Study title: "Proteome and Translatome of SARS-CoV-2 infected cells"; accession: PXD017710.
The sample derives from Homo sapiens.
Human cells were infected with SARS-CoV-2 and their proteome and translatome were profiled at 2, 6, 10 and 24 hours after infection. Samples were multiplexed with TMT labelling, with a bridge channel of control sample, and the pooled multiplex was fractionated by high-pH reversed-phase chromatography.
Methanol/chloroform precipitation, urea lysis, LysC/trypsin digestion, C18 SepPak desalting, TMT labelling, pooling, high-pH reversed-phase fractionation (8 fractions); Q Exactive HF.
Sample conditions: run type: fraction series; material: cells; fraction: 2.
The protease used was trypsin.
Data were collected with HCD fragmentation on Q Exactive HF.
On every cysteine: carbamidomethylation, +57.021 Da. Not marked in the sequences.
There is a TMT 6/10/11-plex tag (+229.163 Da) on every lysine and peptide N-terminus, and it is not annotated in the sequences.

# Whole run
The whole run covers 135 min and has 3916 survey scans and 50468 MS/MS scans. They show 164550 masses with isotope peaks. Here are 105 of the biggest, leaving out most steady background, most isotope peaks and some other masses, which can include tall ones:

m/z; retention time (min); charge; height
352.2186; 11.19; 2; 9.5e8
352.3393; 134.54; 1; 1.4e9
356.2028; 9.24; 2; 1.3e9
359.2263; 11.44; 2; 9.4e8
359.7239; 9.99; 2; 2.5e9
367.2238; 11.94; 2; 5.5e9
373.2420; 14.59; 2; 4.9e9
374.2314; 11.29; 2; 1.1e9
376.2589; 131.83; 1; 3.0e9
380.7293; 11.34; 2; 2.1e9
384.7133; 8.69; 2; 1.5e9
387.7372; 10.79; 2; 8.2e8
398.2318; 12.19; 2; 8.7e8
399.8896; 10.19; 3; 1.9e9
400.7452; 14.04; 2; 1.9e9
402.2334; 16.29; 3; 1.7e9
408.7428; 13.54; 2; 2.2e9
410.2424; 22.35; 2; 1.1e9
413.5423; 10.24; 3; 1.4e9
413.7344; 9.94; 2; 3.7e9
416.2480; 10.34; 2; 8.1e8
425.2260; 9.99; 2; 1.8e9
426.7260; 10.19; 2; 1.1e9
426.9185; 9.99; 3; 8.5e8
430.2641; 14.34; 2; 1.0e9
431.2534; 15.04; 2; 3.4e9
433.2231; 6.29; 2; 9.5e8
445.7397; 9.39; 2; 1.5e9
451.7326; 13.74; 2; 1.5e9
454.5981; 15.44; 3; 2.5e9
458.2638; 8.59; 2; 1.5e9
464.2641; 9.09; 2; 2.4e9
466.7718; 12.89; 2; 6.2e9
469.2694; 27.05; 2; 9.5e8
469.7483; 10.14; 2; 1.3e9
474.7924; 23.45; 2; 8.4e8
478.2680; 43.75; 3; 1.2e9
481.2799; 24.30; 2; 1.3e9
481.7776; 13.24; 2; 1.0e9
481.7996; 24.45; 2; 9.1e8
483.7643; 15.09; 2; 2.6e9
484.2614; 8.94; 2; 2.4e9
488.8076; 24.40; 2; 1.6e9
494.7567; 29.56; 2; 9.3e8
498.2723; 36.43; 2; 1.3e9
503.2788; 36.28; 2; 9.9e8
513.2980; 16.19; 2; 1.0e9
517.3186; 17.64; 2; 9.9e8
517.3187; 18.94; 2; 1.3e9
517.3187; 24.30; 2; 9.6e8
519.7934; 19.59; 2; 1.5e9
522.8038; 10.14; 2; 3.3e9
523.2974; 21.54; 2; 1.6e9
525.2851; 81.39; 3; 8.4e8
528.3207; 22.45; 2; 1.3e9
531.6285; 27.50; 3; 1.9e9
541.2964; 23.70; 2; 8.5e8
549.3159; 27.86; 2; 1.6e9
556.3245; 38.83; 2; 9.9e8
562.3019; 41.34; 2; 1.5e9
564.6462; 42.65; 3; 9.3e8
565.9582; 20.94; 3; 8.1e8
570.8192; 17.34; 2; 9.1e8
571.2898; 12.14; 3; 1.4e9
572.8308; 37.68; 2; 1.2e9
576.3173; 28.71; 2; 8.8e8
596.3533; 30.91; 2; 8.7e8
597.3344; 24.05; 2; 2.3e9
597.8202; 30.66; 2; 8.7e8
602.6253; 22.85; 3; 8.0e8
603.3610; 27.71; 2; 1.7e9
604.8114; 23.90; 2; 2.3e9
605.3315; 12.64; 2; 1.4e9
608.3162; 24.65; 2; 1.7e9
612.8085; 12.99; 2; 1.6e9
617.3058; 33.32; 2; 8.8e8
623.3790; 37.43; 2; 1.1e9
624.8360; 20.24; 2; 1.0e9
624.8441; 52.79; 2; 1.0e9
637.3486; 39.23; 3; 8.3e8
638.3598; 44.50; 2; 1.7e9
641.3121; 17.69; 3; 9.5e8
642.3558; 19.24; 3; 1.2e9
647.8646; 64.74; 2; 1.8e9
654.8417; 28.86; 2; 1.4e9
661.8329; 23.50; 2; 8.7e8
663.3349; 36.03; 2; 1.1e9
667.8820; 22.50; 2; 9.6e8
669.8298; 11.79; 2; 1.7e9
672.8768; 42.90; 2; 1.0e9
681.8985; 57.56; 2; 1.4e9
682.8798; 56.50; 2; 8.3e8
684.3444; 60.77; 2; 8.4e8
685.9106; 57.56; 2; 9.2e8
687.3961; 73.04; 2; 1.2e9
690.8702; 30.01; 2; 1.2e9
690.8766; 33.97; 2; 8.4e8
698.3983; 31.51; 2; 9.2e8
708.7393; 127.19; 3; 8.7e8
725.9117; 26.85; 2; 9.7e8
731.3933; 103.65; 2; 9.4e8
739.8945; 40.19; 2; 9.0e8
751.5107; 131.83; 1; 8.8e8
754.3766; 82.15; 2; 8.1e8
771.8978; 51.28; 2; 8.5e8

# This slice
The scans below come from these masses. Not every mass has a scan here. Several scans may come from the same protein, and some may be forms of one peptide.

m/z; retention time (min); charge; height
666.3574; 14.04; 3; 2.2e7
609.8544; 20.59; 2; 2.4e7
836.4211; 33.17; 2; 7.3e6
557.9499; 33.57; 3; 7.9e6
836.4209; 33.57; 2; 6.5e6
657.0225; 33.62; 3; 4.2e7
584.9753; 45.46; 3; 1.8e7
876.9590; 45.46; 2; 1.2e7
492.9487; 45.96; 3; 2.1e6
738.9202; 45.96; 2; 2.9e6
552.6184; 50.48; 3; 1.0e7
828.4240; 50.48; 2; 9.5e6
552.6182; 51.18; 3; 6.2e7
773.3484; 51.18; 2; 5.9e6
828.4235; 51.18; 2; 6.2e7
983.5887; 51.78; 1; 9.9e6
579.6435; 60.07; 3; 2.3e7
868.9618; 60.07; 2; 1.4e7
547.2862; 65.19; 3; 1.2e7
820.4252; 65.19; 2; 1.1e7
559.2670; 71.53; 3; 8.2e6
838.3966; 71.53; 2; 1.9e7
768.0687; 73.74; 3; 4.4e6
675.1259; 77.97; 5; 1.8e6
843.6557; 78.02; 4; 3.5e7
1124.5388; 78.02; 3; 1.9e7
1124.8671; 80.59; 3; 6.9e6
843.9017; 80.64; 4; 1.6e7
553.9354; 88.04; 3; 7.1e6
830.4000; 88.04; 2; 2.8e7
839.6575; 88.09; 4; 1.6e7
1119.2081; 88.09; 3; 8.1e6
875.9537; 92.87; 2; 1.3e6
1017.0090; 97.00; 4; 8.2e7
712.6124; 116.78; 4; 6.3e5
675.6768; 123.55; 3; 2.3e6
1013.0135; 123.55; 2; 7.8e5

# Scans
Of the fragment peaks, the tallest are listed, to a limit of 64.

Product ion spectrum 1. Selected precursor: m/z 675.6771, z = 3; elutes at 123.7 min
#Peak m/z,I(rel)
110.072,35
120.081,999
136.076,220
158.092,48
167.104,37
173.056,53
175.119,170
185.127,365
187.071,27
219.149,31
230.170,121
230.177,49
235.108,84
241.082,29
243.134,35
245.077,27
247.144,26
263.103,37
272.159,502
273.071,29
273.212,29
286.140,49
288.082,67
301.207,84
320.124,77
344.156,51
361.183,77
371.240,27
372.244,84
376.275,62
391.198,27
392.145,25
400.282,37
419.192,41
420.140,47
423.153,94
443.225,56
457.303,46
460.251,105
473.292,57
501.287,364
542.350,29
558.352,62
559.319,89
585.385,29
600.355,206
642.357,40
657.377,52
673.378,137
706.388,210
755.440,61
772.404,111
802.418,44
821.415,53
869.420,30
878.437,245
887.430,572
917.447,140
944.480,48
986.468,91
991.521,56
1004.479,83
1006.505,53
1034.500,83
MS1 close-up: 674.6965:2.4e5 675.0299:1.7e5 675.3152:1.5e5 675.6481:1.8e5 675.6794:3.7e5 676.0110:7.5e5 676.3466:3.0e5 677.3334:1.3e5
Peaks accounted for:
y1: 175.12
y3: 361.18
y4: 460.25
y5: 559.32
y6: 706.39
y7: 821.42
y8: 878.44
y9: 991.52
b1: 301.21
b2: 372.24
b3: 501.29
b4: 600.36
b5: 657.38
b6: 772.40
b7: 887.43
b8: 1034.50
y1-NH3: 158.09
y3-NH3: 344.16
y4-NH3: 443.23
b7-H2O: 869.42
a1: 273.21
a3: 473.29
a8: 1006.51
int GD: 173.06
int GE: 187.07
int FV-CO: 219.15
int DF-CO: 235.11
int FV: 247.14
int DF: 263.10
int EVG: 286.14
int GDD: 288.08
int GDF: 320.12
int GDFV: 419.19
F immonium: 120.08
intact tag: 230.17
Top hit: AAEVGDDFLGDFVVGER
Probability correct: 0.99
Protein: CAP-Gly domain-containing linker protein 2 (CLIP2, Q9UDT6)

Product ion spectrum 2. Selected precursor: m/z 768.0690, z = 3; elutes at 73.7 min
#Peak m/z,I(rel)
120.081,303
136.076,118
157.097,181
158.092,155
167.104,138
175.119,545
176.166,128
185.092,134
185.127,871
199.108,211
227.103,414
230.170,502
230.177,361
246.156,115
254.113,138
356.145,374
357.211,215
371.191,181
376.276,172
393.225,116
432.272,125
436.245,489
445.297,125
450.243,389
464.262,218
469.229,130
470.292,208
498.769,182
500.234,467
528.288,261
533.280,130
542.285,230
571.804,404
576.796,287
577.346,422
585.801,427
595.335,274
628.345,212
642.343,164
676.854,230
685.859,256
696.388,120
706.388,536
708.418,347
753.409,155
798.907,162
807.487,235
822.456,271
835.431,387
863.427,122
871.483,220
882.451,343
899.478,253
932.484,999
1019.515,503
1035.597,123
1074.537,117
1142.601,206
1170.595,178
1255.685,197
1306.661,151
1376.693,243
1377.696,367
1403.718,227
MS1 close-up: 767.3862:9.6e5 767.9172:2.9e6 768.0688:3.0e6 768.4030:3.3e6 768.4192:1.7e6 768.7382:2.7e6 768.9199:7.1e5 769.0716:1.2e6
Peaks accounted for:
y1: 175.12
y2: 246.16
y3: 393.23
y4: 464.26
y5: 577.35
y6: 706.39
y7: 835.43
y8: 932.48
y9: 1019.52
y12: 1306.66
y13: 1403.72
b4 2+: 357.21
b6: 899.48
b6 2+: 450.24
b7 2+: 498.77
b8 2+: 542.29
b9: 1170.60
b9 2+: 585.80
b10 2+: 642.34
b11 2+: 685.86
b13 2+: 798.91
b14 2+: 863.43
y1-NH3: 158.09
b2-NH3: 470.29
b4-NH3: 696.39
b5-NH3: 753.41
b6-NH3: 882.45
b8-H2O 2+: 533.28
b9-H2O 2+: 576.80
b11-H2O 2+: 676.85
a6: 871.48
a9: 1142.60
int PS-CO: 157.10
int PS: 185.09
int LA: 185.13
int PE-CO: 199.11
int PE: 227.10
int PEE: 356.15
int PEEL: 469.23
F immonium: 120.08
intact tag: 230.17
Top hit: TRPEGEPSSLSPEELAFAR
Probability correct: 0.99
Protein: DNA replication complex GINS protein SLD5 (GINS4, Q9BRT9)

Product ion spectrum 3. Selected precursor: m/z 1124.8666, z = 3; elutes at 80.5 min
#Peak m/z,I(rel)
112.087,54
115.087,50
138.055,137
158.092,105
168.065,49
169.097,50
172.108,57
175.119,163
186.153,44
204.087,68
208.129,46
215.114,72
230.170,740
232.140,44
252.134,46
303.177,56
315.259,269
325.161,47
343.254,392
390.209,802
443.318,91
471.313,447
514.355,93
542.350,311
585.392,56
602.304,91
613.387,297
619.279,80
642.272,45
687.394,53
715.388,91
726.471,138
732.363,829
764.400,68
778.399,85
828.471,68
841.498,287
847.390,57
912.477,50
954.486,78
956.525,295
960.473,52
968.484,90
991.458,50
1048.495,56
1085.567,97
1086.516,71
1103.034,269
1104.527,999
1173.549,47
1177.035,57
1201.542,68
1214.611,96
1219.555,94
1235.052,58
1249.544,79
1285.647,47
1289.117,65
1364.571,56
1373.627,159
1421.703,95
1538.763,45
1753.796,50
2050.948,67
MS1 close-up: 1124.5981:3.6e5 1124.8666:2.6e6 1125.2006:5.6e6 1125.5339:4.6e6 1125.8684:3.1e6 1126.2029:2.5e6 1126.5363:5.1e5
Peaks accounted for:
y1: 175.12
y2: 232.14
y3: 303.18
y4: 390.21
y7: 619.28
y8: 732.36
y9: 847.39
y10: 960.47
y12: 1104.53
y13: 1219.56
y15: 1373.63
b1: 343.25
b2: 471.31
b3: 542.35
b4: 613.39
b5: 726.47
b6: 841.50
b7: 956.53
b8: 1085.57
b9: 1214.61
b10: 1285.65
b13 2+: 778.40
y1-NH3: 158.09
y2-NH3: 215.11
y12-H2O: 1086.52
y13-H2O: 1201.54
y19-CH4SO: 1753.80
b13-NH3: 1538.76
a1: 315.26
a2: 443.32
a3: 514.36
a4: 585.39
int PA: 169.10
R-NH3 immonium: 112.09
intact tag: 230.17
Top hit: LQAALDDEEAGGRPAM[Oxidation]EPGN[Deamidated]GSLDLGGDSAGR
Probability correct: 0.98
Protein: Heterogeneous nuclear ribonucleoprotein U (HNRNPU, Q00839)

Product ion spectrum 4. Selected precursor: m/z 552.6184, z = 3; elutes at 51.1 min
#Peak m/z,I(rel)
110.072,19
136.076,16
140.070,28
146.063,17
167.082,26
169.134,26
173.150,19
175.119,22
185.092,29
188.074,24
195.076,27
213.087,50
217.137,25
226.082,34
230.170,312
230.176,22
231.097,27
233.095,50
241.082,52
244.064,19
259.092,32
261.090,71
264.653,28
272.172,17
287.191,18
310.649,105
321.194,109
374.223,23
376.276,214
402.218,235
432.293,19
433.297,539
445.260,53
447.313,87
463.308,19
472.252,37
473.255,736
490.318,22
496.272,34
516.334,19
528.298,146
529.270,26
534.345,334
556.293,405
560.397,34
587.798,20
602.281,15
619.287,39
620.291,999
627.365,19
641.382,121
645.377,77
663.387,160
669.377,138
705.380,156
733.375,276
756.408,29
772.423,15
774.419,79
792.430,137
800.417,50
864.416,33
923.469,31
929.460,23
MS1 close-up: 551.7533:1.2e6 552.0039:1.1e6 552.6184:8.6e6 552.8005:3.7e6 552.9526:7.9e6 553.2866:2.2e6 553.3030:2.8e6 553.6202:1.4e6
Peaks accounted for:
y1: 376.28
y2: 433.30
y3: 534.35
y4: 663.39
y5: 792.43
y6: 923.47
b1: 287.19
b2: 402.22
b3: 473.26
b4: 620.29
b5: 733.38
b6: 864.42
y3-H2O: 516.33
y4-H2O: 645.38
y5-H2O: 774.42
b4-CH4SO: 556.29
b4-H2O: 602.28
b5-CH4SO: 669.38
b6-CH4SO: 800.42
b7-CH4SO: 929.46
a2: 374.22
a3: 445.26
a5: 705.38
int ET-H2O: 213.09
int ET: 231.10
int ME-CO: 233.10
int EE-H2O: 241.08
int EE: 259.09
int ME: 261.09
intact tag: 230.17
Top hit: GDAM[Oxidation]IMEETGK
Probability correct: 0.99
Protein: Proliferation-associated protein 2G4 (PA2G4, Q9UQ80)

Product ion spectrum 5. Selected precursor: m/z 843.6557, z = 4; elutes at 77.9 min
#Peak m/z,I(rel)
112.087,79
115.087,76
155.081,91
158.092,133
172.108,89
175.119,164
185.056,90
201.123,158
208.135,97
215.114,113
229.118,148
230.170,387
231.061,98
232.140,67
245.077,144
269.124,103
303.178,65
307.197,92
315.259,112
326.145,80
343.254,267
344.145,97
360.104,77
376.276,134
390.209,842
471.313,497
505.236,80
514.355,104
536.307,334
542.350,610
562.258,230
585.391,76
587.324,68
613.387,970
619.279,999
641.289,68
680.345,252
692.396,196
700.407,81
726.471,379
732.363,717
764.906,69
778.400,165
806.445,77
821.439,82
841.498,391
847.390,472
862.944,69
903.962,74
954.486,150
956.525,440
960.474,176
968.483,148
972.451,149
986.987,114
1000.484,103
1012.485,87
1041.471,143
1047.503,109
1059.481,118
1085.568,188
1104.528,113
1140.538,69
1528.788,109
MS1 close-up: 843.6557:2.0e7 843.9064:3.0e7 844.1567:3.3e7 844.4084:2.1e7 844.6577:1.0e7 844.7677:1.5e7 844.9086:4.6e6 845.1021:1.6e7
Against scan 3, this peptide measures about 0.98 Da lighter. Shared peaks include scan 3's y2, y3, y4, y7, y8, y9, y10 and y12.
Peaks accounted for:
y1: 175.12
y2: 232.14
y3: 303.18
y4: 390.21
y5: 505.24
y6: 562.26
y7: 619.28
y8: 732.36
y9: 847.39
y10: 960.47
y11: 1047.50
y12: 1104.53
b1: 343.25
b2: 471.31
b3: 542.35
b4: 613.39
b5: 726.47
b6: 841.50
b7: 956.53
b8: 1085.57
b13 2+: 778.40
b17 2+: 1000.48
y1-NH3: 158.09
y2-NH3: 215.11
a1: 315.26
a3: 514.36
a4: 585.39
int PG: 155.08
int SL: 201.12
int LD: 229.12
int DD: 231.06
int DE: 245.08
int PGN: 269.12
int PGNG: 326.15
int LDD: 344.15
int DDE: 360.10
R-NH3 immonium: 112.09
intact tag: 230.17
Top hit: LQAALDDEEAGGRPAM[Oxidation]EPGNGSLDLGGDSAGR
Probability correct: 0.99
Protein: Heterogeneous nuclear ribonucleoprotein U (HNRNPU, Q00839)

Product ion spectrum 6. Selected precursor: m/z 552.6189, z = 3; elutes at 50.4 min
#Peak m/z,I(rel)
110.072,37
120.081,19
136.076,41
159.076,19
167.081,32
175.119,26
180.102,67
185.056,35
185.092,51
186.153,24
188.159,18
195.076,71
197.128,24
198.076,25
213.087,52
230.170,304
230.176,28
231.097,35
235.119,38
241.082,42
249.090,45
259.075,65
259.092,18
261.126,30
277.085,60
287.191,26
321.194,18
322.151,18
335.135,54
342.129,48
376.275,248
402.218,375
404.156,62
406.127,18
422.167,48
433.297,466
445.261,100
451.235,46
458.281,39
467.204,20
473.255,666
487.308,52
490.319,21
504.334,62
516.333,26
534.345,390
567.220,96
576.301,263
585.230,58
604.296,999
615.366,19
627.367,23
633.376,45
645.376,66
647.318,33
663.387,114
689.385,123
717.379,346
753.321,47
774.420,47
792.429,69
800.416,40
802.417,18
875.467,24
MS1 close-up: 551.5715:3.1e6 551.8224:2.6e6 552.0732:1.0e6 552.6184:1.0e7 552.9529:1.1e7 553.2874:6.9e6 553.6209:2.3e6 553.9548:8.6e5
Same precursor as scan 4. A modification may sit on another residue here, which would move the fragments between the two sites. The peaks in common include that scan's b1, b2, b3, y1, y2, y3, y4 and y5.
Peaks accounted for:
y1: 376.28
y2: 433.30
y3: 534.35
y4: 663.39
y5: 792.43
b1: 287.19
b2: 402.22
b3: 473.26
b4: 604.30
b5: 717.38
y3-H2O: 516.33
y4-H2O: 645.38
y5-H2O: 774.42
y6-CH4SO: 875.47
b6-CH4SO: 800.42
a3: 445.26
a4: 576.30
a5: 689.39
int TG: 159.08
int ET-H2O: 213.09
int ET: 231.10
int EE-H2O: 241.08
int M[Oxidation]E-CO: 249.09
int M[Oxidation]E-H2O: 259.08
int EE: 259.09
int IM[Oxidation]: 261.13
int M[Oxidation]E: 277.09
int M[Oxidation]EE: 406.13
intact tag: 230.17
Top hit: GDAMIM[Oxidation]EETGK
Probability correct: 0.99
Protein: Proliferation-associated protein 2G4 (PA2G4, Q9UQ80)

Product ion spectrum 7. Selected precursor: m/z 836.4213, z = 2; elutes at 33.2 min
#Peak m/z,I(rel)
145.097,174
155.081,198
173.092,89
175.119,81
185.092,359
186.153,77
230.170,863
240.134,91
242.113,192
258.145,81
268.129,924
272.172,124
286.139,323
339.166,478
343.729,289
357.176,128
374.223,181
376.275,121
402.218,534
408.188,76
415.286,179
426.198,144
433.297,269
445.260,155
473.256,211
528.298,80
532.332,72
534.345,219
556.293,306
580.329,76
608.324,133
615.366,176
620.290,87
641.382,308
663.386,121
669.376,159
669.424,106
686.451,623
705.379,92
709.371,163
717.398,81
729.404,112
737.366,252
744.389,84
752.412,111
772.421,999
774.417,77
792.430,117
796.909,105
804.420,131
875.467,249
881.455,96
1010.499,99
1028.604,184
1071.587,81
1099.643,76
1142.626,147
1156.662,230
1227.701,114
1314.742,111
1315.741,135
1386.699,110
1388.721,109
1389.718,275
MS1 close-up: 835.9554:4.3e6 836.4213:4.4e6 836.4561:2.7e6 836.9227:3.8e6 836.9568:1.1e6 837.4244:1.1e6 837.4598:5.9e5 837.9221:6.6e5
Compared with scan 6, the neutral mass is about 15.99 Da heavier. Recurring here: scan 6's b2, b3, y1, y2, y3, y4 and y5. Moved by the same mass: that scan's b4 to 620.29.
Peaks accounted for:
y1: 376.28
y2: 433.30
y3: 534.35
y4: 663.39
y5: 792.43
b2: 402.22
b3: 473.26
b4: 620.29
y2-H2O: 415.29
y5-H2O: 774.42
y6-CH4SO: 875.47
b4-CH4SO: 556.29
b5-CH4SO: 669.38
a2: 374.22
a3: 445.26
precursor-CH4SO 2+: 804.42
intact tag: 230.17
Top hit: GDAM[Oxidation]IM[Oxidation]EETGK
Probability correct: 0.99
Protein: Proliferation-associated protein 2G4 (PA2G4, Q9UQ80)

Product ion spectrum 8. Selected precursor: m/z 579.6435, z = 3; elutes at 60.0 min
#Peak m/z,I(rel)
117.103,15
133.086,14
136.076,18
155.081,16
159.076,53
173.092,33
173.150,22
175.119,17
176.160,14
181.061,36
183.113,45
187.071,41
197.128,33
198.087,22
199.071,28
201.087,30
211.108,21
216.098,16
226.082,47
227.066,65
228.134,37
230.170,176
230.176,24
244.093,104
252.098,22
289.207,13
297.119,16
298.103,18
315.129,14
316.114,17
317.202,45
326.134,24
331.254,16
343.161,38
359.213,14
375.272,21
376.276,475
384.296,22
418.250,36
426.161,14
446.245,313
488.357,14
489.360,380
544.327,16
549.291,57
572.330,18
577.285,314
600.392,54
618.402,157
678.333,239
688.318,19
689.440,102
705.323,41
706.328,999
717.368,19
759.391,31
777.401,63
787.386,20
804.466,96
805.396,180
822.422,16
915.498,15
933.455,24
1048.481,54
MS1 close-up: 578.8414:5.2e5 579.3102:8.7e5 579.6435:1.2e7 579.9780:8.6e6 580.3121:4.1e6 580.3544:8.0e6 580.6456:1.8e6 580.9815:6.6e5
Peaks accounted for:
y1: 376.28
y2: 489.36
y3: 618.40
y4: 689.44
y5: 804.47
b1: 317.20
b2: 446.25
b3: 577.29
b4: 706.33
b5: 805.40
b6: 933.46
b7: 1048.48
y3-H2O: 600.39
y6-NH3: 915.50
b4-H2O: 688.32
b5-H2O: 787.39
a1: 289.21
a2: 418.25
a3: 549.29
a4: 678.33
a5: 777.40
int DA-CO: 159.08
int AE-CO: 173.09
int DA: 187.07
int AE: 201.09
int QD-CO: 216.10
int VQ: 228.13
int QD: 244.09
int DAE-H2O: 298.10
int QDA: 315.13
int DAE: 316.11
int VQD: 343.16
intact tag: 230.17
Top hit: SEMEVQDAELK
Probability correct: 0.99
Protein: Proliferation-associated protein 2G4 (PA2G4, Q9UQ80)

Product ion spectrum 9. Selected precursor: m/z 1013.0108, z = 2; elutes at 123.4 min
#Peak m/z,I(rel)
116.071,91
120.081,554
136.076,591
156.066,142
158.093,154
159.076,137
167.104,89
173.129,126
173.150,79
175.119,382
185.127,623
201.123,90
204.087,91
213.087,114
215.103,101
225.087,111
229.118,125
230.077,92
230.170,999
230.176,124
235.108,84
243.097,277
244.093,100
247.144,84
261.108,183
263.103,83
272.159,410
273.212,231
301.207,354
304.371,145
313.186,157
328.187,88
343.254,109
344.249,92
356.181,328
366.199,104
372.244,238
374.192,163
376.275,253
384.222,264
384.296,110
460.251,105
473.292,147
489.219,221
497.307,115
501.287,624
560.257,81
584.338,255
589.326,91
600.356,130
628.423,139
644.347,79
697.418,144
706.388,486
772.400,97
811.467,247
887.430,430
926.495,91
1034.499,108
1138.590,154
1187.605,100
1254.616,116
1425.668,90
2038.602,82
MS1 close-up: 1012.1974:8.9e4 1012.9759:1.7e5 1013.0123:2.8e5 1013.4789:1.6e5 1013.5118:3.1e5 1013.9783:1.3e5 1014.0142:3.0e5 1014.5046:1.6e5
Same neutral mass as scan 1, in a different charge state and at about the same time. The peaks in common include that scan's b3, b4, b6, b7, b8, y1, y4 and y6.
Peaks accounted for:
y1: 175.12
y4: 460.25
y6: 706.39
y10: 1138.59
y13: 1425.67
b1: 301.21
b2: 372.24
b3: 501.29
b4: 600.36
b6: 772.40
b7: 887.43
b8: 1034.50
y1-NH3: 158.09
a1: 273.21
a2: 344.25
a3: 473.29
F immonium: 120.08
intact tag: 230.17
Top hit: AAEVGDDFLGDFVVGER
Probability correct: 0.99
Protein: CAP-Gly domain-containing linker protein 2 (CLIP2, Q9UDT6)

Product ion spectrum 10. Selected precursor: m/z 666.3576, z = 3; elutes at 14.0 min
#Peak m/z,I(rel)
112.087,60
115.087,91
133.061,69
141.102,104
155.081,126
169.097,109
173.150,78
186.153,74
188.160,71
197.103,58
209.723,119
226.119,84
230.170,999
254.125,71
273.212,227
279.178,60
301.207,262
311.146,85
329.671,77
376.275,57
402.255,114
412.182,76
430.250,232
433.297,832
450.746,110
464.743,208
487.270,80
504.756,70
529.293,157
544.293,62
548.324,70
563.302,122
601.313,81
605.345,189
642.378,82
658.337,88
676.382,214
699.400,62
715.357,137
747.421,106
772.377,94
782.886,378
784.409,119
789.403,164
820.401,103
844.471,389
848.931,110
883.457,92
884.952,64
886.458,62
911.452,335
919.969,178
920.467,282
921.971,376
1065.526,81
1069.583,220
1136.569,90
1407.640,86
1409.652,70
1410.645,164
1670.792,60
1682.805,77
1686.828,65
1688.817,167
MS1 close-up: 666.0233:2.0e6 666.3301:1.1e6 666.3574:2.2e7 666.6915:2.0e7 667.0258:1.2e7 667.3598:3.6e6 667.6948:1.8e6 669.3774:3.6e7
Peaks accounted for:
y1: 376.28
y2: 433.30
y3: 548.32
y4: 605.35
y5: 676.38
y6: 747.42
y7: 844.47
y10: 1069.58
y17 2+: 784.41
y18 2+: 848.93
b1: 301.21
b2: 430.25
b3: 487.27
b4: 544.29
b5: 601.31
b6: 658.34
b7: 715.36
b8: 772.38
b9 2+: 464.74
b17 2+: 782.89
b9-NH3: 911.45
b10-NH3 2+: 504.76
b11-NH3: 1065.53
b12-NH3: 1136.57
a1: 273.21
a2: 402.26
int AP-CO: 141.10
int PG: 155.08
int AP: 169.10
int PGA: 226.12
int PAAGD: 412.18
R-NH3 immonium: 112.09
intact tag: 230.17
Top hit: AEGGGGGGRPGAPAAGDGK
Probability correct: 0.99
Protein: Heterogeneous nuclear ribonucleoprotein U (HNRNPU, Q00839)

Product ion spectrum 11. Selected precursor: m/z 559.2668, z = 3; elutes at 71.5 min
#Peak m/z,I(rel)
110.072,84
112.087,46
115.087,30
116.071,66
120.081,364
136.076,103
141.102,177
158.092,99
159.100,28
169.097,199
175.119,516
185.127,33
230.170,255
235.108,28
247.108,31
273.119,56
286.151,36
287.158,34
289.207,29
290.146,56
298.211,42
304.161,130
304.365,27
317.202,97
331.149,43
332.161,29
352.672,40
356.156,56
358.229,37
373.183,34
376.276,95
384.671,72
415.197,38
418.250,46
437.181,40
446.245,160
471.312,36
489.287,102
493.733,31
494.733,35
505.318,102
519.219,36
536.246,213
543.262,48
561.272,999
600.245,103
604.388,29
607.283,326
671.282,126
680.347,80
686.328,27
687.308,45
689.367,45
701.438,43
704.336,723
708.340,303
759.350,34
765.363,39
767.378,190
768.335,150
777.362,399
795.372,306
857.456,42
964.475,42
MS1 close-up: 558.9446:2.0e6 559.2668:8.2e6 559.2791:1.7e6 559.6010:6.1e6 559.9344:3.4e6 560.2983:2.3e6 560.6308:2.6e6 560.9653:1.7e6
Peaks accounted for:
y1: 175.12
y2: 290.15
y3: 437.18
y4: 600.25
y5: 671.28
y6: 768.34
y6 2+: 384.67
b1: 317.20
b2: 446.25
b3: 561.27
b4: 708.34
b5: 795.37
y1-NH3: 158.09
y2-NH3: 273.12
y3-CH4SO: 373.18
y4-CH4SO: 536.25
y5-CH4SO: 607.28
y6-CH4SO: 704.34
y6-CH4SO 2+: 352.67
b3-H2O: 543.26
b5-H2O: 777.36
a1: 289.21
a2: 418.25
a4: 680.35
a5: 767.38
int PA-CO: 141.10
int PA: 169.10
int FS: 235.11
int PAY: 332.16
R-NH3 immonium: 112.09
F immonium: 120.08
Y immonium: 136.08
intact tag: 230.17
Top hit: SEDFSLPAYM[Oxidation]DR
Probability correct: 0.99
Protein: Cytochrome c oxidase subunit 4 isoform 1, mitochondrial (COX4I1, P13073)

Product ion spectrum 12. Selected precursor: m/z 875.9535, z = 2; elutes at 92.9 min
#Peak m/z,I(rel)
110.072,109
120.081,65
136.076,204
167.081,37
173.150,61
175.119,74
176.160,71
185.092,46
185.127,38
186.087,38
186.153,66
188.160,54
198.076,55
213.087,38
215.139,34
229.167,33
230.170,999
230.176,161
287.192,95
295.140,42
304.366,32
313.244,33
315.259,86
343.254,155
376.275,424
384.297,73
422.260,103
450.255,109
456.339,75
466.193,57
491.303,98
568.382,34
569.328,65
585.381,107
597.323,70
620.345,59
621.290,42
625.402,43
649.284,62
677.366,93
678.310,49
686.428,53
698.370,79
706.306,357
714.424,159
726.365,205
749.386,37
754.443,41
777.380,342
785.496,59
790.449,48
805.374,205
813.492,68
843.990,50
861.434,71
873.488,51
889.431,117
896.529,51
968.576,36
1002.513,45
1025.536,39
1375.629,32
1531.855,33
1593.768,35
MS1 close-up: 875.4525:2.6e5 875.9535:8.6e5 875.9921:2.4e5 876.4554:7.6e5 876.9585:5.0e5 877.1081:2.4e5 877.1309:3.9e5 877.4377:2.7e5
Peaks accounted for:
y1: 376.28
y2: 491.30
y3: 620.35
y4: 749.39
y6: 1025.54
b1: 287.19
b2: 450.26
b3: 597.32
b4: 726.37
b5: 889.43
b6: 1002.51
b9: 1375.63
a2: 422.26
a3: 569.33
a4: 698.37
a5: 861.43
F immonium: 120.08
Y immonium: 136.08
intact tag: 230.17
Top hit: GYFEYIEEN[Deamidated]K
Probability correct: 0.99
Protein: Heterogeneous nuclear ribonucleoprotein U (HNRNPU, Q00839)

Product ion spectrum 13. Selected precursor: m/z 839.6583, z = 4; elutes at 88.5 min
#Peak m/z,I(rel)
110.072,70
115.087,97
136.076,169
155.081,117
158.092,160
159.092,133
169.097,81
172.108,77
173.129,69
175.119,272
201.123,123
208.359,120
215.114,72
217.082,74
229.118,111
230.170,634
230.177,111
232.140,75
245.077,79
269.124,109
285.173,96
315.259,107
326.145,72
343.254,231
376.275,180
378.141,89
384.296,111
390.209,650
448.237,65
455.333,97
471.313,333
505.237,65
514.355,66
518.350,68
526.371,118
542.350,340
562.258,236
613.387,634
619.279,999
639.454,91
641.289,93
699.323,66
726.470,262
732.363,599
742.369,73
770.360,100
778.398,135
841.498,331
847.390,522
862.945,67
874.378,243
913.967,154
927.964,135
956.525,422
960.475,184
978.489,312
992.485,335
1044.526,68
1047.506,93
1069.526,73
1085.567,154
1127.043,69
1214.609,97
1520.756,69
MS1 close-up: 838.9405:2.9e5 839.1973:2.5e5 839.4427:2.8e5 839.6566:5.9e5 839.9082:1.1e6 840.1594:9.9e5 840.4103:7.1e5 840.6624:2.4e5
Against scan 5, this peptide measures about 15.99 Da lighter. Shared peaks include scan 5's y4, y5, y6, y7, y8, y9, y10 and y11. Shifted by that mass, divided by the ion's charge: scan 5's b17 2+ to 992.49.
Peaks accounted for:
y1: 175.12
y2: 232.14
y4: 390.21
y5: 505.24
y6: 562.26
y7: 619.28
y8: 732.36
y9: 847.39
y10: 960.48
y11: 1047.51
b1: 343.25
b2: 471.31
b3: 542.35
b4: 613.39
b5: 726.47
b6: 841.50
b7: 956.53
b8: 1085.57
b9: 1214.61
b13 2+: 778.40
b16 2+: 927.96
b17 2+: 992.49
b19 2+: 1069.53
y1-NH3: 158.09
y2-NH3: 215.11
a1: 315.26
a3: 514.36
int PG: 155.08
int PA: 169.10
int SL-CO: 173.13
int SL: 201.12
int DE-CO: 217.08
int LD: 229.12
int DE: 245.08
int PGN: 269.12
int PGNG: 326.15
intact tag: 230.17
Top hit: LQAALDDEEAGGRPAMEPGNGSLDLGGDSAGR
Probability correct: 0.99
Protein: Heterogeneous nuclear ribonucleoprotein U (HNRNPU, Q00839)

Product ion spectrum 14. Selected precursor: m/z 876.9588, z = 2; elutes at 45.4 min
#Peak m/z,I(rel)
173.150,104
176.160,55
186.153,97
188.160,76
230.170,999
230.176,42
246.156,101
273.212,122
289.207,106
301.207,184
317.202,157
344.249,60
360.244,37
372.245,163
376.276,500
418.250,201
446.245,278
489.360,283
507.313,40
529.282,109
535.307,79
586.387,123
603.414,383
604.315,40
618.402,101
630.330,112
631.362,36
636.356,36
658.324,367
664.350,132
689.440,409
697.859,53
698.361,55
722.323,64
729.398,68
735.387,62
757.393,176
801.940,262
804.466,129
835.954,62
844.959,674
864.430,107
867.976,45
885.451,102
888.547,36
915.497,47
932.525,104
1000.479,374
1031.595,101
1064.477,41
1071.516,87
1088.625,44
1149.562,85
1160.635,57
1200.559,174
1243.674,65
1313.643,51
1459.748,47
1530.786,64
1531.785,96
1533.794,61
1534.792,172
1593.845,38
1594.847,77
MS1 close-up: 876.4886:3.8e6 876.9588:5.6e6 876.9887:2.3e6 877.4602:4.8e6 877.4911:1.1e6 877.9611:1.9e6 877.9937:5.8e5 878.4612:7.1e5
Compared with scan 8, the neutral mass is about 15.99 Da heavier. Shared peaks include that scan's b1, b2, y1, y2, y3, y4 and y5. Shifted by that mass: that scan's b4 to 722.32, b7 to 1064.48.
Peaks accounted for:
y1: 376.28
y2: 489.36
y3: 618.40
y4: 689.44
y5: 804.47
y6: 932.53
y7: 1031.60
y8: 1160.64
b1: 317.20
b2: 446.25
b4: 722.32
b7: 1064.48
y6-NH3: 915.50
y9-CH4SO: 1243.67
b3-CH4SO: 529.28
b4-CH4SO: 658.32
b5-CH4SO: 757.39
b6-CH4SO: 885.45
b7-CH4SO: 1000.48
b8-CH4SO: 1071.52
b9-CH4SO: 1200.56
b10-CH4SO: 1313.64
a1: 289.21
a2: 418.25
precursor-CH4SO 2+: 844.96
intact tag: 230.17
Top hit: SEM[Oxidation]EVQDAELK
Probability correct: 0.99
Protein: Proliferation-associated protein 2G4 (PA2G4, Q9UQ80)
Looks chimeric with: AAYEAELGDARK, 2+, precursor 876.49. Ions: b2 372.25, b3 535.31, y3 603.41, b4 664.35, b5 735.39, b6 864.43, y6 888.55, y8 1088.63, b9 1149.56

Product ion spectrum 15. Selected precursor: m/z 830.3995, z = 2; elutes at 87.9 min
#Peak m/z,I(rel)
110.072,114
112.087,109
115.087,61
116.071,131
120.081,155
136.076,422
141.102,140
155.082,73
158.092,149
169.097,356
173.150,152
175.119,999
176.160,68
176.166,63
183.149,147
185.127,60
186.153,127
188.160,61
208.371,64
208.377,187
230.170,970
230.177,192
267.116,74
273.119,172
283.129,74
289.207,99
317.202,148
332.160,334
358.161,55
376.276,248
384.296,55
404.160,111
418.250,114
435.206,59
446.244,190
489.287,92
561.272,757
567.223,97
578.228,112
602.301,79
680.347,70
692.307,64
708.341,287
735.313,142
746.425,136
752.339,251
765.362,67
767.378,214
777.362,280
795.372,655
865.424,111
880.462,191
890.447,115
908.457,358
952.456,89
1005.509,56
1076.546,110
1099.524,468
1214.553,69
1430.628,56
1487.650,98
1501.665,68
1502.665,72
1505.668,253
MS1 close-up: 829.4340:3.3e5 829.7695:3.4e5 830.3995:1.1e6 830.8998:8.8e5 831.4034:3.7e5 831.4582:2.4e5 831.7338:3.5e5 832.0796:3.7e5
Compared with scan 11, the neutral mass is about 15.99 Da lighter. The peaks in common include scan 11's b1, b2, b3, b4, b5 and y1. Shifted by that mass: that scan's y6 to 752.34.
Peaks accounted for:
y1: 175.12
y6: 752.34
y7: 865.42
y8: 952.46
y9: 1099.52
y10: 1214.55
b1: 317.20
b2: 446.24
b3: 561.27
b4: 708.34
b5: 795.37
b6: 908.46
b7: 1005.51
b8: 1076.55
y1-NH3: 158.09
y2-NH3: 273.12
y3-NH3: 404.16
y4-NH3: 567.22
y6-NH3: 735.31
b5-H2O: 777.36
b6-H2O: 890.45
a1: 289.21
a2: 418.25
a4: 680.35
a5: 767.38
a6: 880.46
int PA-CO: 141.10
int PA: 169.10
int PAY: 332.16
int PAYMD: 578.23
R-NH3 immonium: 112.09
F immonium: 120.08
Y immonium: 136.08
intact tag: 230.17
Top hit: SEDFSLPAYMDR
Probability correct: 0.99
Protein: Cytochrome c oxidase subunit 4 isoform 1, mitochondrial (COX4I1, P13073)

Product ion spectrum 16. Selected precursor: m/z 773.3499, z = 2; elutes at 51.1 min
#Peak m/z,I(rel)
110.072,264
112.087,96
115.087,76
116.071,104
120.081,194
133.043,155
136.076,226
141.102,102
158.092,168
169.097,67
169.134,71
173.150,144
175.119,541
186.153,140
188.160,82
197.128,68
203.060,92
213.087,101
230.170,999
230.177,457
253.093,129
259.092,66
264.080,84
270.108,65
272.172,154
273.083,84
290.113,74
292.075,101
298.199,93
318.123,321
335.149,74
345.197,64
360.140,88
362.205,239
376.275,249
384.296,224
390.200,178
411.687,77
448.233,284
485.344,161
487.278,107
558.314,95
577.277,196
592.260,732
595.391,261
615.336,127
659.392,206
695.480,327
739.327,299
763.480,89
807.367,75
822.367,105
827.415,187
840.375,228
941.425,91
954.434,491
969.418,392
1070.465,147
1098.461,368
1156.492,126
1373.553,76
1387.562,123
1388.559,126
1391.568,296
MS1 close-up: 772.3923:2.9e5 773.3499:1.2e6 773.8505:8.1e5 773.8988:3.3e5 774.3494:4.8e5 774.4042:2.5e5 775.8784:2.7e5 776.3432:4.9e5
Peaks accounted for:
y1: 175.12
y2: 335.15
y3: 448.23
y4: 577.28
y6: 807.37
y7: 954.43
y9: 1156.49
b1: 390.20
b3: 592.26
b4: 739.33
b5: 840.38
b6: 969.42
b7: 1098.46
y1-NH3: 158.09
y2-NH3: 318.12
b5-H2O: 822.37
a1: 362.21
a6: 941.43
a7: 1070.47
int EE: 259.09
int TEE: 360.14
R-NH3 immonium: 112.09
F immonium: 120.08
C(cam) immonium: 133.04
intact tag: 230.17
Top hit: CSDFTEEICR
Probability correct: 0.99
Protein: Isocitrate dehydrogenase [NAD] subunit alpha, mitochondrial (IDH3A, P50213)

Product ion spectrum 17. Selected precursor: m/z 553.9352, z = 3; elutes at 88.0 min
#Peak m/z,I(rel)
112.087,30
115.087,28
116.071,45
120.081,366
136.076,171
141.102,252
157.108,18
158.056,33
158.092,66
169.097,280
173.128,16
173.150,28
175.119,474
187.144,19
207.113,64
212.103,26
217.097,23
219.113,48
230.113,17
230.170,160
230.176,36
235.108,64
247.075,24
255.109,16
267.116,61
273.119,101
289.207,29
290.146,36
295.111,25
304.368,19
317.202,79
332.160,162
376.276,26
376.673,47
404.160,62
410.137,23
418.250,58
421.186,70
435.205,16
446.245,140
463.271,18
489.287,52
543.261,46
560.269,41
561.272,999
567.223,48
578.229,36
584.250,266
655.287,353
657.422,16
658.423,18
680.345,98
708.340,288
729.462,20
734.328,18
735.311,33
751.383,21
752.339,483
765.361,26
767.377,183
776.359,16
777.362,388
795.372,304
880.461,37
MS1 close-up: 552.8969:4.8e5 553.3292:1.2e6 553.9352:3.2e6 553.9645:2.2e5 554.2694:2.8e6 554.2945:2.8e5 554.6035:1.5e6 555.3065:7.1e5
The same neutral mass as scan 15, at another charge and at about the same time. Recurring here: scan 15's b1, b2, b3, b4, b5, y1 and y6.
Peaks accounted for:
y1: 175.12
y2: 290.15
y3: 421.19
y4: 584.25
y5: 655.29
y6: 752.34
y6 2+: 376.67
b1: 317.20
b2: 446.25
b3: 561.27
b4: 708.34
b5: 795.37
y1-H2O: 157.11
y1-NH3: 158.09
y2-NH3: 273.12
y3-NH3: 404.16
y4-NH3: 567.22
y6-H2O: 734.33
y6-NH3: 735.31
b3-H2O: 543.26
b5-H2O: 777.36
a1: 289.21
a2: 418.25
a4: 680.35
a5: 767.38
int PA-CO: 141.10
int PA: 169.10
int FS-CO: 207.11
int FS-H2O: 217.10
int FS: 235.11
int MD: 247.08
int YM-CO: 267.12
int YM: 295.11
int PAY: 332.16
int YMD: 410.14
int PAYMD: 578.23
R-NH3 immonium: 112.09
F immonium: 120.08
Y immonium: 136.08
intact tag: 230.17
Top hit: SEDFSLPAYMDR
Probability correct: 0.99
Protein: Cytochrome c oxidase subunit 4 isoform 1, mitochondrial (COX4I1, P13073)

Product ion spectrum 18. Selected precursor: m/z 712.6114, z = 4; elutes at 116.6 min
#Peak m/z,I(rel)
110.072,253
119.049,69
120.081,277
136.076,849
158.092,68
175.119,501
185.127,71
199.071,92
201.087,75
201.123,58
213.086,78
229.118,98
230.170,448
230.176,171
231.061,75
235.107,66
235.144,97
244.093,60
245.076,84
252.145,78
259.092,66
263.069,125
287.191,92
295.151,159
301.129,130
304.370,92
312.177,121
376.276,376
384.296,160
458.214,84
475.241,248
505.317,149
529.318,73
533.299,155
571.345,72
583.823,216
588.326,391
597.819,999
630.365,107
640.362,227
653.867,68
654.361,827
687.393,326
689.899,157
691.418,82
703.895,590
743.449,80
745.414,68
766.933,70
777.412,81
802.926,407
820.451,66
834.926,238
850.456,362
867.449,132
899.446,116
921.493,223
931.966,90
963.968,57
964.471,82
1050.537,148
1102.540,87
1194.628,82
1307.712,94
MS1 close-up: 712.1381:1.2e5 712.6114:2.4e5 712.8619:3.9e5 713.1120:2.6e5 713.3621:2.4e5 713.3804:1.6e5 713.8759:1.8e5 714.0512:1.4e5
Peaks accounted for:
y1: 175.12
y2: 312.18
y3: 475.24
y4: 588.33
y5: 687.39
y6: 850.46
y7: 921.49
y8: 1050.54
b1: 287.19
b8 2+: 533.30
b9: 1194.63
b9 2+: 597.82
b10: 1307.71
b10 2+: 654.36
b11 2+: 703.90
b12 2+: 777.41
b13 2+: 834.93
b14 2+: 899.45
b15 2+: 963.97
y1-NH3: 158.09
y2-NH3: 295.15
y3-NH3: 458.21
int EA: 201.09
int AY: 235.11
int DE: 245.08
int EE: 259.09
int M[Oxidation]D: 263.07
int YH: 301.13
H immonium: 110.07
Y immonium: 136.08
intact tag: 230.17
b15 2+ iso1: 964.47
Top hit: GPPLREGEELVM[Oxidation]DEEAYVLYHR
Probability correct: 0.99
Protein: Glutamate-rich WD repeat-containing protein 1 (GRWD1, Q9BQ67)

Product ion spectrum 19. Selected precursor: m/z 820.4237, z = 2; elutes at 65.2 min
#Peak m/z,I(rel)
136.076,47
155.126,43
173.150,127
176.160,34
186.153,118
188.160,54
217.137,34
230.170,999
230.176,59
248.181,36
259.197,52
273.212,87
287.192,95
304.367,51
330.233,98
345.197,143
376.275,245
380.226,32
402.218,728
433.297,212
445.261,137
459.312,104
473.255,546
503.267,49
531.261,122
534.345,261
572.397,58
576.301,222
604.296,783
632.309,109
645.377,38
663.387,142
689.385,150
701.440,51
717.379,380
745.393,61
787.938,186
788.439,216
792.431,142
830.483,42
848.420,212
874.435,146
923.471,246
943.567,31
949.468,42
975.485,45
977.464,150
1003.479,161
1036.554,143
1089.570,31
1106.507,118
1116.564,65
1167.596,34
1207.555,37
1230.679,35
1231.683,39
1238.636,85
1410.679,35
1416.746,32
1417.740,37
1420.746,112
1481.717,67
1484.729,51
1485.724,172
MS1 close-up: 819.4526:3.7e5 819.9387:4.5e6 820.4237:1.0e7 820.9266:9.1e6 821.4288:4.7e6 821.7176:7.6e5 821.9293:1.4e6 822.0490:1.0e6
Against scan 4, this peptide measures about 16.00 Da lighter. Shared peaks include scan 4's b2, b3, y1, y2, y3, y4, y5 and y6. Shifted by that mass: that scan's b4 to 604.30, b5 to 717.38, b6 to 848.42.
Peaks accounted for:
y1: 376.28
y2: 433.30
y3: 534.35
y4: 663.39
y5: 792.43
y6: 923.47
y7: 1036.55
y8: 1167.60
y9: 1238.64
b1: 287.19
b2: 402.22
b3: 473.26
b4: 604.30
b5: 717.38
b6: 848.42
b7: 977.46
b8: 1106.51
b9: 1207.56
y4-H2O: 645.38
a1: 259.20
a3: 445.26
a4: 576.30
a5: 689.39
a7: 949.47
intact tag: 230.17
Top hit: GDAMIMEETGK
Probability correct: 0.99
Protein: Proliferation-associated protein 2G4 (PA2G4, Q9UQ80)
Looks chimeric with: DGETLEELM[Oxidation]K, 2+, precursor 819.94. Ions: b3 531.26, b4 632.31, b5 745.39, b6 874.44, b7 1003.48, b8 1116.56

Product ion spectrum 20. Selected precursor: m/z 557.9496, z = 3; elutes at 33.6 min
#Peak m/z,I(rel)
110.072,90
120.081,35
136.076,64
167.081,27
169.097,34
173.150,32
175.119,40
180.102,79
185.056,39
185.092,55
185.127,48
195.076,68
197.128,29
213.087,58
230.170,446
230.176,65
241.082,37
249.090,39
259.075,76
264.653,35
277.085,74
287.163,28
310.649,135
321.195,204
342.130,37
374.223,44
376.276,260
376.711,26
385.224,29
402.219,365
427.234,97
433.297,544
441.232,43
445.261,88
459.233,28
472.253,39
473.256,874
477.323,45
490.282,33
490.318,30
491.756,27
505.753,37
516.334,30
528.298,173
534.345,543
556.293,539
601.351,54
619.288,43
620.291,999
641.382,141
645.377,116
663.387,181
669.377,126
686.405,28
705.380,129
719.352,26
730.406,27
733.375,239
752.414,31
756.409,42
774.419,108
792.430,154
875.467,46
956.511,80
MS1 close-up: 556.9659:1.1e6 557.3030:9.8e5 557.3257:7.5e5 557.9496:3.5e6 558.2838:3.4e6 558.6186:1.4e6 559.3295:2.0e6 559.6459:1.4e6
The same neutral mass as scan 7, in a different charge state and at about the same time. The peaks in common include scan 7's b2, b3, b4, y1, y2, y3, y4 and y5.
Peaks accounted for:
y1: 376.28
y2: 433.30
y3: 534.35
y4: 663.39
y5: 792.43
b2: 402.22
b3: 473.26
b4: 620.29
b5: 733.38
y3-H2O: 516.33
y4-H2O: 645.38
y5-H2O: 774.42
y6-CH4SO: 875.47
b4-CH4SO: 556.29
b5-CH4SO: 669.38
a2: 374.22
a3: 445.26
a5: 705.38
int M[Oxidation]E-CO: 249.09
int M[Oxidation]E-H2O: 259.08
int M[Oxidation]E: 277.09
intact tag: 230.17
Top hit: GDAM[Oxidation]IM[Oxidation]EETGK
Probability correct: 0.99
Protein: Proliferation-associated protein 2G4 (PA2G4, Q9UQ80)

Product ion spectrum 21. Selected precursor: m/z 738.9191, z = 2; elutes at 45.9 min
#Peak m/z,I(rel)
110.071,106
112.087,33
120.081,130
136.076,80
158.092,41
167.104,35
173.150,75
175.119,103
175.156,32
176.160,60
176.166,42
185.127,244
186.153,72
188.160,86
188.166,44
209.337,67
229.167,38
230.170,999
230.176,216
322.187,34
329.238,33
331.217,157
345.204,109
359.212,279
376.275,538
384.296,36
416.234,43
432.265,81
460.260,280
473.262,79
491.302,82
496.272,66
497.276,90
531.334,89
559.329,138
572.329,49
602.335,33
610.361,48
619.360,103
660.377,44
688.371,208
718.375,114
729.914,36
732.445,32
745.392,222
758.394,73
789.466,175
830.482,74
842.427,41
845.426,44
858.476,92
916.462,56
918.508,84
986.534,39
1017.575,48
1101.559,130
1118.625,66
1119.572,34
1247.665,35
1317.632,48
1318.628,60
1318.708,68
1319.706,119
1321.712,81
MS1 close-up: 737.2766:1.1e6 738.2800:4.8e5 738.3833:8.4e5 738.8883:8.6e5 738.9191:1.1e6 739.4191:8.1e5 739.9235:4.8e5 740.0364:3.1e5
Peaks accounted for:
y1: 376.28
y2: 491.30
y3: 619.36
y4: 732.45
y5: 789.47
y6: 918.51
y7: 1017.58
y8: 1118.63
b1: 359.21
b2: 460.26
b3: 559.33
b4: 688.37
b5: 745.39
b6: 858.48
b7: 986.53
b8: 1101.56
y3-NH3: 602.34
a1: 331.22
a2: 432.27
a3: 531.33
a4: 660.38
a6: 830.48
precursor-H2O 2+: 729.91
intact tag: 230.17
Top hit: ETVEGLQDK
Probability correct: 0.99
Protein: CAP-Gly domain-containing linker protein 2 (CLIP2, Q9UDT6)

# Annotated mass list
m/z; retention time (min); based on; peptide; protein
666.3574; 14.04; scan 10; AEGGGGGGRPGAPAAGDGK; HNRNPU
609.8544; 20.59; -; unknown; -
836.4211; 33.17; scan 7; GDAM[Oxidation]IM[Oxidation]EETGK; PA2G4
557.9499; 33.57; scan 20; GDAM[Oxidation]IM[Oxidation]EETGK; PA2G4
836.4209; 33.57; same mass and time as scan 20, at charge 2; GDAM[Oxidation]IM[Oxidation]EETGK; PA2G4
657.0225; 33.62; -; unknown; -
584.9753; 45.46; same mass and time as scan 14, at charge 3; SEM[Oxidation]EVQDAELK; PA2G4
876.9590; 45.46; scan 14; SEM[Oxidation]EVQDAELK; PA2G4
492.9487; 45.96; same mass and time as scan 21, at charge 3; ETVEGLQDK; CLIP2
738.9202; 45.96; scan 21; ETVEGLQDK; CLIP2
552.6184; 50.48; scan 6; GDAMIM[Oxidation]EETGK; PA2G4
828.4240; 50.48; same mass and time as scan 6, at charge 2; GDAMIM[Oxidation]EETGK; PA2G4
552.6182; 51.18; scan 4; GDAM[Oxidation]IMEETGK; PA2G4
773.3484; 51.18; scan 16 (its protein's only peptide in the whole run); CSDFTEEICR; IDH3A (rests on one peptide)
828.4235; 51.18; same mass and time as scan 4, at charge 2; GDAM[Oxidation]IMEETGK; PA2G4
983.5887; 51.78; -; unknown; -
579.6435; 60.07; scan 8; SEMEVQDAELK; PA2G4
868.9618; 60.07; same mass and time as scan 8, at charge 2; SEMEVQDAELK; PA2G4
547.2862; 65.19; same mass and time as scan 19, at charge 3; GDAMIMEETGK; PA2G4
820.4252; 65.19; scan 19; GDAMIMEETGK; PA2G4
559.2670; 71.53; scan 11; SEDFSLPAYM[Oxidation]DR; COX4I1
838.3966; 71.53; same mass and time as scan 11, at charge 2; SEDFSLPAYM[Oxidation]DR; COX4I1
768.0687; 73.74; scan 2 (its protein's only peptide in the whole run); TRPEGEPSSLSPEELAFAR; GINS4 (rests on one peptide)
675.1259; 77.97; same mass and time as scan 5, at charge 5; LQAALDDEEAGGRPAM[Oxidation]EPGNGSLDLGGDSAGR; HNRNPU
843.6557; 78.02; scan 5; LQAALDDEEAGGRPAM[Oxidation]EPGNGSLDLGGDSAGR; HNRNPU
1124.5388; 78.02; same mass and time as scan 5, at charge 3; LQAALDDEEAGGRPAM[Oxidation]EPGNGSLDLGGDSAGR; HNRNPU
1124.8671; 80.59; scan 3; LQAALDDEEAGGRPAM[Oxidation]EPGN[Deamidated]GSLDLGGDSAGR; HNRNPU
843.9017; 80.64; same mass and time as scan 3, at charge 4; LQAALDDEEAGGRPAM[Oxidation]EPGN[Deamidated]GSLDLGGDSAGR; HNRNPU
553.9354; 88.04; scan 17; SEDFSLPAYMDR; COX4I1
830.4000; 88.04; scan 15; SEDFSLPAYMDR; COX4I1
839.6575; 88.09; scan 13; LQAALDDEEAGGRPAMEPGNGSLDLGGDSAGR; HNRNPU
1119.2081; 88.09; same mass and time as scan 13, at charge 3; LQAALDDEEAGGRPAMEPGNGSLDLGGDSAGR; HNRNPU
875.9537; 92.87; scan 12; GYFEYIEEN[Deamidated]K; HNRNPU
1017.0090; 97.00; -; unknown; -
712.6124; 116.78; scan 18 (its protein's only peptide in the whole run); GPPLREGEELVM[Oxidation]DEEAYVLYHR; GRWD1 (rests on one peptide)
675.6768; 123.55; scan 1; AAEVGDDFLGDFVVGER; CLIP2
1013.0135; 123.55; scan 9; AAEVGDDFLGDFVVGER; CLIP2

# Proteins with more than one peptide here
- Scans 1, 9 and 21: 2 peptides of CAP-Gly domain-containing linker protein 2 (CLIP2, Q9UDT6). These scans cover residues 68-84 and 823-831 of its 1046 residues.
- Scans 3, 5, 10, 12 and 13: 3 peptides of Heterogeneous nuclear ribonucleoprotein U (HNRNPU, Q00839). These scans cover residues 38-69, 216-234 and 256-265 of its 825 residues.
- Scans 4, 6, 7, 8, 14, 19 and 20: 2 peptides of Proliferation-associated protein 2G4 (PA2G4, Q9UQ80). These scans cover residues 52-62 and 345-355 of its 394 residues.